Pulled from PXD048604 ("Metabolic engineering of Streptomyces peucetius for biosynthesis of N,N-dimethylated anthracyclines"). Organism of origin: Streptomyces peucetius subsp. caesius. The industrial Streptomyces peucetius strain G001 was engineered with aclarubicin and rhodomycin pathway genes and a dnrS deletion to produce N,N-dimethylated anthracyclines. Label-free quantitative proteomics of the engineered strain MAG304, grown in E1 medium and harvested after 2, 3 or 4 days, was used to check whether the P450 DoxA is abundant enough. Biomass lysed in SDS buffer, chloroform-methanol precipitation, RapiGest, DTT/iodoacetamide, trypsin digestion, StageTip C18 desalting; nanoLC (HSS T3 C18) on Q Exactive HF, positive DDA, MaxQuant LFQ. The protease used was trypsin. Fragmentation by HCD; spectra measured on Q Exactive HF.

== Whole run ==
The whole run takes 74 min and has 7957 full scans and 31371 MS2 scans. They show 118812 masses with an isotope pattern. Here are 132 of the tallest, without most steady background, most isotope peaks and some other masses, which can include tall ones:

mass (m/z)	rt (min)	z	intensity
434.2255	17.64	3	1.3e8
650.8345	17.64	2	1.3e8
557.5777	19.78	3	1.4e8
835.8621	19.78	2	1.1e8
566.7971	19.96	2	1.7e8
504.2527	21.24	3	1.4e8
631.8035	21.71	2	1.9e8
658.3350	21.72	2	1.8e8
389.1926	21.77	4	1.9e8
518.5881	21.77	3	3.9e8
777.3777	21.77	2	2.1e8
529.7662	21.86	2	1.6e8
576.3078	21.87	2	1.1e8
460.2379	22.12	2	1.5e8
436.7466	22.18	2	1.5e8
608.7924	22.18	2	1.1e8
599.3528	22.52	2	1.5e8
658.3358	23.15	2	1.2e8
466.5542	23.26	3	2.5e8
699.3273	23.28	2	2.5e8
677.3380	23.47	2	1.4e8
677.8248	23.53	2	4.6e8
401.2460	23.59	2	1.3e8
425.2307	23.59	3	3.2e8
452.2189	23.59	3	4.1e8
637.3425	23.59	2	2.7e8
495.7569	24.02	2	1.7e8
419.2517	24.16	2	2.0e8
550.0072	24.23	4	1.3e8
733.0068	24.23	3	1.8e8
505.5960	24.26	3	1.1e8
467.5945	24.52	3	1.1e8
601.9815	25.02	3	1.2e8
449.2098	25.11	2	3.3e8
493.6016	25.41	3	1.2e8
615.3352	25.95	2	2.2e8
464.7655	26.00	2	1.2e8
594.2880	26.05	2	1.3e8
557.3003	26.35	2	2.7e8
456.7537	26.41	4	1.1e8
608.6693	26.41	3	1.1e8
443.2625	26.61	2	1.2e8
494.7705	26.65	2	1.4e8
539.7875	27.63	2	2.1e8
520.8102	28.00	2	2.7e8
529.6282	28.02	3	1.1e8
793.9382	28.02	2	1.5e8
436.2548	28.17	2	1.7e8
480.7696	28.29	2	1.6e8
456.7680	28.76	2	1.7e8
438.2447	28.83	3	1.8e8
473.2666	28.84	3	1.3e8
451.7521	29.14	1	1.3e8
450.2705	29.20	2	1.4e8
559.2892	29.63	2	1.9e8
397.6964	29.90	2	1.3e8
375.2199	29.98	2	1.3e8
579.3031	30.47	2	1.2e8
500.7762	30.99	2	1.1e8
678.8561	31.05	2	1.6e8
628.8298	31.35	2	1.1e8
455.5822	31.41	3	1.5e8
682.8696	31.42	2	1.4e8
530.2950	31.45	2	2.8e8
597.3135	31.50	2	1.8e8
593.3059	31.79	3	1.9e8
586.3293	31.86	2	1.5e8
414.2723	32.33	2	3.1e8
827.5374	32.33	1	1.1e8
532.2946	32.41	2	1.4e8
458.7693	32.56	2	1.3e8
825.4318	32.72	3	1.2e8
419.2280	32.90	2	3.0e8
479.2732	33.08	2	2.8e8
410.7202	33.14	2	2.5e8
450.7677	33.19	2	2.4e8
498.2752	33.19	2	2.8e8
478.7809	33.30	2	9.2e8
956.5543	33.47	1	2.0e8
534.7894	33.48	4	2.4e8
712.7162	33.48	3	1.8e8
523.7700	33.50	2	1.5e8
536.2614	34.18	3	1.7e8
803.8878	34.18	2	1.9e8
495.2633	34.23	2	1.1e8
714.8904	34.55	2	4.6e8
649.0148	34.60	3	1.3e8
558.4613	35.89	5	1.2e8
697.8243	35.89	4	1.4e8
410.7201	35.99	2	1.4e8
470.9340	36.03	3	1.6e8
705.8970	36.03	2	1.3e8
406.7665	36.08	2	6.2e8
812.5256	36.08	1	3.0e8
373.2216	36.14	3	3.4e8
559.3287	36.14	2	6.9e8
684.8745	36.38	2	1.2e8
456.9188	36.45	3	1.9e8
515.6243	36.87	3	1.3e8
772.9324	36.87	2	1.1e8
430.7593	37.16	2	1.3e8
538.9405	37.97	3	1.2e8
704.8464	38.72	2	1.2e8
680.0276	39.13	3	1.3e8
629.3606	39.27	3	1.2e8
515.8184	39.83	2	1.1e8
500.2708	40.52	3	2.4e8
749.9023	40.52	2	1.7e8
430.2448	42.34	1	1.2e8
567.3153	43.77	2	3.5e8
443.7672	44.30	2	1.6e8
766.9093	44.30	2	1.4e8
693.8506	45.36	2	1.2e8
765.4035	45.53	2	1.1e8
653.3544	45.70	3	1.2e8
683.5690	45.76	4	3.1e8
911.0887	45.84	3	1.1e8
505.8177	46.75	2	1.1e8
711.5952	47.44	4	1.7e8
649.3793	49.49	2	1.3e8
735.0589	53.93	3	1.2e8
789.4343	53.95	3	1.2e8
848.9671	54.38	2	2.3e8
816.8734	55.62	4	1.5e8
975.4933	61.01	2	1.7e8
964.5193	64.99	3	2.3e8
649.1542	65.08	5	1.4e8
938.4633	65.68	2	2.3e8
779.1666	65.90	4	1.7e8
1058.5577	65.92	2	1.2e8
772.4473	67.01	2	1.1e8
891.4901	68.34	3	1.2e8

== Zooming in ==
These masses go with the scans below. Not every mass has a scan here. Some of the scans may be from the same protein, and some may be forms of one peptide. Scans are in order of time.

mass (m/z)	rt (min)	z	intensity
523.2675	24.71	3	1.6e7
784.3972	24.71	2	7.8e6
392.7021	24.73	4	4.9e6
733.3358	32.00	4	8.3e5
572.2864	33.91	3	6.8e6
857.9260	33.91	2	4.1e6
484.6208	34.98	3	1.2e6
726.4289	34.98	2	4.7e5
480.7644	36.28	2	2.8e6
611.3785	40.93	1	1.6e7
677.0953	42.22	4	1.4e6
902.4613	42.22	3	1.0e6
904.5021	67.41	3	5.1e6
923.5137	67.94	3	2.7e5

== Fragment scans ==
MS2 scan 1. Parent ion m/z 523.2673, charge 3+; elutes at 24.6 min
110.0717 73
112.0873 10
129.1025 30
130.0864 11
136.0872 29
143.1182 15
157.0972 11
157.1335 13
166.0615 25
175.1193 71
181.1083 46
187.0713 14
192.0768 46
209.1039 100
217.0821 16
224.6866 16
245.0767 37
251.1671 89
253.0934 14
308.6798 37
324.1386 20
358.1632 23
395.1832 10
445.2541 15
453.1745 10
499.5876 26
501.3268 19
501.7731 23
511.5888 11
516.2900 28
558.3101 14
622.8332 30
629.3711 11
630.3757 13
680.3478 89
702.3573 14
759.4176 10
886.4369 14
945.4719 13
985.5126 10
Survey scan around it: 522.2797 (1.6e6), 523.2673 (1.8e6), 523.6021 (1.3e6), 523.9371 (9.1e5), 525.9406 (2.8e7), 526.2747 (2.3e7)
First choice: AHDEIVATDDGIRR
Estimated confidence: 0.99
Annotated peaks:
110.0717 73 imm(H)
112.0873 10 imm(R-NH3)
129.1025 30 ?
130.0864 11 ?
136.0872 29 ?
143.1182 15 ?
157.0972 11 ?
157.1335 13 ?
166.0615 25 ?
175.1193 71 y1
181.1083 46 a2
187.0713 14 ?
192.0768 46 ?
209.1039 100 b2
217.0821 16 int(TD)
224.6866 16 ?
245.0767 37 int(DE)
251.1671 89 y4^2
253.0934 14 int(HD)
308.6798 37 y5^2
324.1386 20 ?
358.1632 23 int(DEI)
395.1832 10 ?
445.2541 15 ?
453.1745 10 b4
499.5876 26 y13^3
501.3268 19 y4
501.7731 23 y9^2
511.5888 11 ?
516.2900 28 ?
558.3101 14 y10^2
622.8332 30 y11^2
629.3711 11 ?
630.3757 13 ?
680.3478 89 y12^2
702.3573 14 ?
759.4176 10 ?
886.4369 14 y8-NH3
945.4719 13 ?
985.5126 10 y9-NH3

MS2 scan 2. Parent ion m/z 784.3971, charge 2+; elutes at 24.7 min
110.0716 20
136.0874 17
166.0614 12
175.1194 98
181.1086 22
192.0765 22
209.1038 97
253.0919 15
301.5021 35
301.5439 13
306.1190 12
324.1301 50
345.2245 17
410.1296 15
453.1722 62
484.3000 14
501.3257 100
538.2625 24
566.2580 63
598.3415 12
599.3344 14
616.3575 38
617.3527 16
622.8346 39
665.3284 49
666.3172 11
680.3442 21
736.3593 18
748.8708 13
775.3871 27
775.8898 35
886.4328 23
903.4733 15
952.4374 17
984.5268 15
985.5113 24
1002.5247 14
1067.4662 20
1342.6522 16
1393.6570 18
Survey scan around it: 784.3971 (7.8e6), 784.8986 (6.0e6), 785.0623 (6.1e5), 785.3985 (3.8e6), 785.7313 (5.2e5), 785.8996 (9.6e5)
The same neutral mass as scan 1, at another charge and at about the same time. The peaks in common include that scan's b2, b4, y1, y4, y11^2 and y12^2.
First choice: AHDEIVATDDGIRR
Estimated confidence: 0.99
Annotated peaks:
110.0716 20 imm(H)
136.0874 17 ?
166.0614 12 ?
175.1194 98 y1
181.1086 22 a2
192.0765 22 ?
209.1038 97 b2
253.0919 15 int(HD)
301.5021 35 ?
301.5439 13 ?
306.1190 12 b3-H2O
324.1301 50 b3
345.2245 17 ?
410.1296 15 ?
453.1722 62 b4
484.3000 14 y4-NH3
501.3257 100 y4
538.2625 24 a5
566.2580 63 b5
598.3415 12 y5-H2O
599.3344 14 y5-NH3
616.3575 38 y5
617.3527 16 ?
622.8346 39 y11^2
665.3284 49 b6
666.3172 11 ?
680.3442 21 y12^2
736.3593 18 b7
748.8708 13 y13^2
775.3871 27 precursor-H2O^2
775.8898 35 precursor-NH3^2
886.4328 23 y8-NH3
903.4733 15 y8
952.4374 17 b9
984.5268 15 y9-H2O
985.5113 24 y9-NH3
1002.5247 14 y9
1067.4662 20 b10
1342.6522 16 y12-NH3
1393.6570 18 b13

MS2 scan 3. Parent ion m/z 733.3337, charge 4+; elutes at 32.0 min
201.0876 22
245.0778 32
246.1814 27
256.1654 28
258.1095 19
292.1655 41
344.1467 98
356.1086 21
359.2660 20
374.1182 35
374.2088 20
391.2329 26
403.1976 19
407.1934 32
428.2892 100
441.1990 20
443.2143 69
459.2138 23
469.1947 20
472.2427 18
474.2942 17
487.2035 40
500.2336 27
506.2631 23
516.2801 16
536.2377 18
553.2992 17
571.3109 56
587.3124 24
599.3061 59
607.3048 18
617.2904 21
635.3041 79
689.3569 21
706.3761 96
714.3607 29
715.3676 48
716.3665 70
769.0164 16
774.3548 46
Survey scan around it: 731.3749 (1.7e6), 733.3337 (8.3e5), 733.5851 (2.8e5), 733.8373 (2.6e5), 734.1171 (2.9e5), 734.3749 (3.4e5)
First choice: no reliable match

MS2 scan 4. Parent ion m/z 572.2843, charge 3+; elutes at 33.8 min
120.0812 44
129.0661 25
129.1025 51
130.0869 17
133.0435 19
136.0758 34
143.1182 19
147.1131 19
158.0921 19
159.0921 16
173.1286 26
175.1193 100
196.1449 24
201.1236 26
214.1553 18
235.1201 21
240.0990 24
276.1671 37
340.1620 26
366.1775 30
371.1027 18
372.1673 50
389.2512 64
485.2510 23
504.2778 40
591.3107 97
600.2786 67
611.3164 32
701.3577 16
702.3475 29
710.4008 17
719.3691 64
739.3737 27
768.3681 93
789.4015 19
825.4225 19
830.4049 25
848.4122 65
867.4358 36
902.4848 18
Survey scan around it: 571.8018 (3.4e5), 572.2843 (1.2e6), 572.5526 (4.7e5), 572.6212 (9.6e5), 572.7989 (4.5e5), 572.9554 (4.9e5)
First choice: YAHIDPAVEQSDLTR
Estimated confidence: 0.99
Annotated peaks:
120.0812 44 ?
129.0661 25 ?
129.1025 51 ?
130.0869 17 ?
133.0435 19 ?
136.0758 34 imm(Y)
143.1182 19 ?
147.1131 19 ?
158.0921 19 y1-NH3
159.0921 16 ?
173.1286 26 ?
175.1193 100 y1
196.1449 24 ?
201.1236 26 ?
214.1553 18 ?
235.1201 21 ?
240.0990 24 ?
276.1671 37 y2
340.1620 26 b6-H2O^2
366.1775 30 int(HID)
371.1027 18 ?
372.1673 50 b3
389.2512 64 y3
485.2510 23 b4
504.2778 40 y4
591.3107 97 y5
600.2786 67 b5
611.3164 32 ?
701.3577 16 y6-H2O
702.3475 29 y6-NH3
710.4008 17 ?
719.3691 64 y6
739.3737 27 ?
768.3681 93 b7
789.4015 19 ?
825.4225 19 ?
830.4049 25 y7-H2O
848.4122 65 y7
867.4358 36 b8
902.4848 18 ?

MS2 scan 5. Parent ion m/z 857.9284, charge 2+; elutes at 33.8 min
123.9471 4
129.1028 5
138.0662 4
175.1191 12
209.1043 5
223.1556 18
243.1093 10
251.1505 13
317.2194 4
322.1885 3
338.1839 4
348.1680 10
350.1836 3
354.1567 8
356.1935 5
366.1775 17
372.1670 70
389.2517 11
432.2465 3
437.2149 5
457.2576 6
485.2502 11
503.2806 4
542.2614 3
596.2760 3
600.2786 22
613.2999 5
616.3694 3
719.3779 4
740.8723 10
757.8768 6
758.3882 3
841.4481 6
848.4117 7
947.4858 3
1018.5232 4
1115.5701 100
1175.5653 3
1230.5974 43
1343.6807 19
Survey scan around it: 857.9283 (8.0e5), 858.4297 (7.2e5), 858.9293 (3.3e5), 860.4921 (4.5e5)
Same neutral mass as scan 4, at another charge and at about the same time. Shared peaks include scan 4's b3, b4, b5, y1, y3 and y7.
First choice: YAHIDPAVEQSDLTR
Estimated confidence: 0.99
Annotated peaks:
123.9471 4 ?
129.1028 5 ?
138.0662 4 ?
175.1191 12 y1
209.1043 5 int(AH)
223.1556 18 int(HI-CO)
243.1093 10 ?
251.1505 13 int(HI)
317.2194 4 ?
322.1885 3 int(AHI)
338.1839 4 ?
348.1680 10 ?
350.1836 3 ?
354.1567 8 b3-H2O
356.1935 5 ?
366.1775 17 int(HID)
372.1670 70 b3
389.2517 11 y3
432.2465 3 ?
437.2149 5 int(AHID)
457.2576 6 a4
485.2502 11 b4
503.2806 4 ?
542.2614 3 ?
596.2760 3 ?
600.2786 22 b5
613.2999 5 ?
616.3694 3 ?
719.3779 4 ?
740.8723 10 y13^2
757.8768 6 ?
758.3882 3 ?
841.4481 6 ?
848.4117 7 y7
947.4858 3 y8
1018.5232 4 y9
1115.5701 100 y10
1175.5653 3 ?
1230.5974 43 y11
1343.6807 19 y12

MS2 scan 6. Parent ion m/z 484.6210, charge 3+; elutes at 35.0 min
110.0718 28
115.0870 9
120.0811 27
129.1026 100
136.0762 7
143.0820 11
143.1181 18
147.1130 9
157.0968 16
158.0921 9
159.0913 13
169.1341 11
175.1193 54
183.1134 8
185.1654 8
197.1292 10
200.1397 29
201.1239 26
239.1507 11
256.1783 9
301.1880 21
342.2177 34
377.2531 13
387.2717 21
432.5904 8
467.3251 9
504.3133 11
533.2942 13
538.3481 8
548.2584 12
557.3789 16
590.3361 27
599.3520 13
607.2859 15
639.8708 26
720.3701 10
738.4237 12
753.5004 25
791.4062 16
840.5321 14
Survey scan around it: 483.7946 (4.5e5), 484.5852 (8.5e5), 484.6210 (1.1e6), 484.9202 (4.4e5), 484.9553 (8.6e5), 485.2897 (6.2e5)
First choice: GVVGDLRRPDVLR
Estimated confidence: 0.90
Annotated peaks:
110.0718 28 ?
115.0870 9 ?
120.0811 27 ?
129.1026 100 a2
136.0762 7 ?
143.0820 11 ?
143.1181 18 ?
147.1130 9 ?
157.0968 16 b2
158.0921 9 y1-NH3
159.0913 13 ?
169.1341 11 ?
175.1193 54 y1
183.1134 8 ?
185.1654 8 ?
197.1292 10 ?
200.1397 29 ?
201.1239 26 ?
239.1507 11 ?
256.1783 9 ?
301.1880 21 ?
342.2177 34 ?
377.2531 13 ?
387.2717 21 y3
432.5904 8 y11^3
467.3251 9 ?
504.3133 11 y8-NH3^2
533.2942 13 b10^2
538.3481 8 ?
548.2584 12 ?
557.3789 16 ?
590.3361 27 y10-NH3^2
599.3520 13 y5
607.2859 15 ?
639.8708 26 y11-NH3^2
720.3701 10 ?
738.4237 12 y6-NH3
753.5004 25 ?
791.4062 16 ?
840.5321 14 ?

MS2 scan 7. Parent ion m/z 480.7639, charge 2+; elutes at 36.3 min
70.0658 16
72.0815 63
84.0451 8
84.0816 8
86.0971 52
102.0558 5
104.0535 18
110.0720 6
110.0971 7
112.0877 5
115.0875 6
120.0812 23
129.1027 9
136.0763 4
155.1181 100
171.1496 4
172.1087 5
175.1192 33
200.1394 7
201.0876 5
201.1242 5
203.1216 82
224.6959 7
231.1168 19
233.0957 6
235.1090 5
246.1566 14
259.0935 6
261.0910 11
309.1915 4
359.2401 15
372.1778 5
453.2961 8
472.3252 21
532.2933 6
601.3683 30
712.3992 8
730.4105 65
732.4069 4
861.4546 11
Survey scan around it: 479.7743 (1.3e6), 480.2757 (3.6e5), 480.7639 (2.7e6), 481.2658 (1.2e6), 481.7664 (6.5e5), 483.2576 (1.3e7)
First choice: VMEELIAR
Estimated confidence: 0.99
Annotated peaks:
70.0658 16 ?
72.0815 63 imm(V)
84.0451 8 imm(E-H2O)
84.0816 8 ?
86.0971 52 imm(L/I)
102.0558 5 imm(E)
104.0535 18 imm(M)
110.0720 6 ?
110.0971 7 ?
112.0877 5 imm(R-NH3)
115.0875 6 ?
120.0812 23 ?
129.1027 9 ?
136.0763 4 ?
155.1181 100 ?
171.1496 4 ?
172.1087 5 ?
175.1192 33 y1
200.1394 7 ?
201.0876 5 ?
201.1242 5 ?
203.1216 82 a2
224.6959 7 ?
231.1168 19 b2
233.0957 6 int(ME-CO)
235.1090 5 ?
246.1566 14 y2
259.0935 6 int(EE)
261.0910 11 int(ME)
309.1915 4 ?
359.2401 15 y3
372.1778 5 int(EEL)
453.2961 8 ?
472.3252 21 y4
532.2933 6 ?
601.3683 30 y5
712.3992 8 y6-H2O
730.4105 65 y6
732.4069 4 ?
861.4546 11 y7

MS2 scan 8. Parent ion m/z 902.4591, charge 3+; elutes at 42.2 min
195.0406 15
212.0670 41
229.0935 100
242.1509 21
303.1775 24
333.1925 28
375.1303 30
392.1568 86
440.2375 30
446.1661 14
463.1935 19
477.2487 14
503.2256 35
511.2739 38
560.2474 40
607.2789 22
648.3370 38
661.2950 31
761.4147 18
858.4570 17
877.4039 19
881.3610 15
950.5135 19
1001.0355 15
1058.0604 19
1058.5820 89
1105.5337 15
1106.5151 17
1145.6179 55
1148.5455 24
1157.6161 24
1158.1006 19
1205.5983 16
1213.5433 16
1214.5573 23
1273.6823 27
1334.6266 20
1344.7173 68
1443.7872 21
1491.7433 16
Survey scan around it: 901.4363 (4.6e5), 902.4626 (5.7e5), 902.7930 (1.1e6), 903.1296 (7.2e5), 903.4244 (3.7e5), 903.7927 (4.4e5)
First choice: NNYAQNTALSNAVAQSPSLLHAHQR
Estimated confidence: 0.99
Annotated peaks:
195.0406 15 ?
212.0670 41 b2-NH3
229.0935 100 b2
242.1509 21 int(AVA)
303.1775 24 y2
333.1925 28 ?
375.1303 30 b3-NH3
392.1568 86 b3
440.2375 30 y3
446.1661 14 b4-NH3
463.1935 19 b4
477.2487 14 ?
503.2256 35 ?
511.2739 38 y4
560.2474 40 ?
607.2789 22 ?
648.3370 38 y5
661.2950 31 ?
761.4147 18 y6
858.4570 17 y16^2
877.4039 19 ?
881.3610 15 ?
950.5135 19 y18^2
1001.0355 15 y19^2
1058.0604 19 y20^2
1058.5820 89 y9
1105.5337 15 ?
1106.5151 17 ?
1145.6179 55 y10
1148.5455 24 ?
1157.6161 24 y22^2
1158.1006 19 ?
1205.5983 16 ?
1213.5433 16 ?
1214.5573 23 ?
1273.6823 27 y11
1334.6266 20 ?
1344.7173 68 y12
1443.7872 21 y13
1491.7433 16 ?

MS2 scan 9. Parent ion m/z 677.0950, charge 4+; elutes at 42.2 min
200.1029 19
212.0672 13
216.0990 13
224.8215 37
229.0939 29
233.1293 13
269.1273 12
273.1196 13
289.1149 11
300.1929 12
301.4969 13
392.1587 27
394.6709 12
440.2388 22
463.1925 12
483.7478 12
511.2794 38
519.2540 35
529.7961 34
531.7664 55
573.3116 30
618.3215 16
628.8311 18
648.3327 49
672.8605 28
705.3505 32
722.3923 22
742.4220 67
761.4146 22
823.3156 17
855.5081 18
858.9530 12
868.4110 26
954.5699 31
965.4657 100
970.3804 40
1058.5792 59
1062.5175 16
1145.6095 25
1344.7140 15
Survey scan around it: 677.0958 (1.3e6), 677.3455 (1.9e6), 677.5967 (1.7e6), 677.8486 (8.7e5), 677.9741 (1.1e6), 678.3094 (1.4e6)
The same neutral mass as scan 8, in a different charge state and at about the same time. The peaks in common include scan 8's b4, y3, y4, y5, y6, y9, y10 and y12.
First choice: NNYAQNTALSNAVAQSPSLLHAHQR
Estimated confidence: 0.90
Annotated peaks:
200.1029 19 int(AQ)
212.0672 13 b2-NH3
216.0990 13 int(NT)
224.8215 37 ?
229.0939 29 b2
233.1293 13 ?
269.1273 12 ?
273.1196 13 int(SNA)
289.1149 11 ?
300.1929 12 ?
301.4969 13 ?
392.1587 27 b3
394.6709 12 ?
440.2388 22 y3
463.1925 12 b4
483.7478 12 ?
511.2794 38 y4
519.2540 35 ?
529.7961 34 y9^2
531.7664 55 ?
573.3116 30 y10^2
618.3215 16 ?
628.8311 18 y11-NH3^2
648.3327 49 y5
672.8605 28 y12^2
705.3505 32 ?
722.3923 22 y13^2
742.4220 67 ?
761.4146 22 y6
823.3156 17 ?
855.5081 18 ?
858.9530 12 ?
868.4110 26 ?
954.5699 31 ?
965.4657 100 ?
970.3804 40 ?
1058.5792 59 y9
1062.5175 16 ?
1145.6095 25 y10
1344.7140 15 y12
Further peaks fit a co-eluting peptide: YMHNYNFPPYSVGETGR/3 at m/z 677.97, with y5 519.2540, y6 618.3215, y7 705.3505, b6 823.3156, y8 868.4110, y9 965.4657, y10 1062.5175

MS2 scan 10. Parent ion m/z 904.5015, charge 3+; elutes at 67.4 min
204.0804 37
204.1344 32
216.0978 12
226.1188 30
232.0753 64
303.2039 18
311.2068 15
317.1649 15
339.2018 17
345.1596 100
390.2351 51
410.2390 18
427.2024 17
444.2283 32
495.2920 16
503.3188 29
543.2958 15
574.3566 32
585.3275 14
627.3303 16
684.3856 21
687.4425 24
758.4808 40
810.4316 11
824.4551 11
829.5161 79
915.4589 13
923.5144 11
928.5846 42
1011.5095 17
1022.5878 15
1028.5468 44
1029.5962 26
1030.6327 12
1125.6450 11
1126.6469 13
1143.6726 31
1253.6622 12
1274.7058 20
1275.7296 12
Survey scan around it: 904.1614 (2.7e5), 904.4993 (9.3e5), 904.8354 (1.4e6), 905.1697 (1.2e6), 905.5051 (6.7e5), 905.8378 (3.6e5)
First choice: C[+57.0215]AIVVDKELPAGLAMNTVAALALSVGK
Estimated confidence: 0.99
Annotated peaks:
204.0804 37 a2
204.1344 32 y2
216.0978 12 int(NT)
226.1188 30 int(PAG)
232.0753 64 b2
303.2039 18 y3
311.2068 15 ?
317.1649 15 a3
339.2018 17 int(LPAG)
345.1596 100 b3
390.2351 51 y4
410.2390 18 int(PAGLA)
427.2024 17 ?
444.2283 32 b4
495.2920 16 ?
503.3188 29 y5
543.2958 15 b5
574.3566 32 y6
585.3275 14 ?
627.3303 16 b12^2
684.3856 21 ?
687.4425 24 y7
758.4808 40 y8
810.4316 11 ?
824.4551 11 ?
829.5161 79 y9
915.4589 13 b8
923.5144 11 ?
928.5846 42 y10
1011.5095 17 ?
1022.5878 15 ?
1028.5468 44 b9
1029.5962 26 ?
1030.6327 12 ?
1125.6450 11 ?
1126.6469 13 y12-NH3
1143.6726 31 y12
1253.6622 12 b12
1274.7058 20 y13
1275.7296 12 ?

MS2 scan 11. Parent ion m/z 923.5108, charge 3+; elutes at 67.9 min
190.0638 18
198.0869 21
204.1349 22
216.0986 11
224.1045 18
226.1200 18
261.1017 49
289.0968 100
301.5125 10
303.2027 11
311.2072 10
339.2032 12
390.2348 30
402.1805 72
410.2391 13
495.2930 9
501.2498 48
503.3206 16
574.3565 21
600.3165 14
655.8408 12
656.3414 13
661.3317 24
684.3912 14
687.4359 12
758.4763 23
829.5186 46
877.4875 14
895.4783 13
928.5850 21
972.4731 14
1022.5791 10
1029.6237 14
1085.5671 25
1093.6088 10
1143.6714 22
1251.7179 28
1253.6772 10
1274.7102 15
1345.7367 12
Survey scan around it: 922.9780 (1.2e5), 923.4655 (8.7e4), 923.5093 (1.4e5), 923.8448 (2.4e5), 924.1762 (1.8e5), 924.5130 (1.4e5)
Against scan 10, the neutral mass is about 57.03 Da heavier. The peaks in common include scan 10's y5, y6, y7, y8, y9, y10, y12 and y13. Moved by the same mass: scan 10's b2 to 289.0968, b3 to 402.1805, b4 to 501.2498, b5 to 600.3165, b8 to 972.4731.
First choice: [+57.0215]-C[+57.0215]AIVVDKELPAGLAMNTVAALALSVGK
Estimated confidence: 0.75
Annotated peaks:
190.0638 18 a1
198.0869 21 int(NT-H2O)
204.1349 22 y2
216.0986 11 int(NT)
224.1045 18 ?
226.1200 18 int(PAG)
261.1017 49 a2
289.0968 100 b2
301.5125 10 ?
303.2027 11 y3
311.2072 10 ?
339.2032 12 int(LPAG)
390.2348 30 y4
402.1805 72 b3
410.2391 13 int(PAGLA)
495.2930 9 ?
501.2498 48 b4
503.3206 16 y5
574.3565 21 y6
600.3165 14 b5
655.8408 12 b12^2
656.3414 13 b12^2 M+1
661.3317 24 ?
684.3912 14 ?
687.4359 12 y7
758.4763 23 y8
829.5186 46 y9
877.4875 14 ?
895.4783 13 ?
928.5850 21 y10
972.4731 14 b8
1022.5791 10 ?
1029.6237 14 y11
1085.5671 25 b9
1093.6088 10 ?
1143.6714 22 y12
1251.7179 28 ?
1253.6772 10 ?
1274.7102 15 y13
1345.7367 12 y14

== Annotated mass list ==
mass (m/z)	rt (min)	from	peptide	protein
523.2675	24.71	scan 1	AHDEIVATDDGIRR	-
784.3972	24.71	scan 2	AHDEIVATDDGIRR	-
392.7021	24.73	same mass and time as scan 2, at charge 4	AHDEIVATDDGIRR	-
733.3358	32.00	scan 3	unlabelled	-
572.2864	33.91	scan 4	YAHIDPAVEQSDLTR	-
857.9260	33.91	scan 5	YAHIDPAVEQSDLTR	-
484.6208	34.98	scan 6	GVVGDLRRPDVLR	kynU
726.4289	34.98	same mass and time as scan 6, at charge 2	GVVGDLRRPDVLR	kynU
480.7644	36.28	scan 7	VMEELIAR	kynU
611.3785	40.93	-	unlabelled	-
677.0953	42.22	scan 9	NNYAQNTALSNAVAQSPSLLHAHQR	-
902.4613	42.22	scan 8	NNYAQNTALSNAVAQSPSLLHAHQR	-
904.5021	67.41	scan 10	C[+57.0215]AIVVDKELPAGLAMNTVAALALSVGK	-
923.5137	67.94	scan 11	[+57.0215]-C[+57.0215]AIVVDKELPAGLAMNTVAALALSVGK (uncertain)	-

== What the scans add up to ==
- Scans 6 and 7: 2 peptides of Kynureninase (kynU, A0ABY6I9D9). These scans cover residues 351-371 of its 395 residues.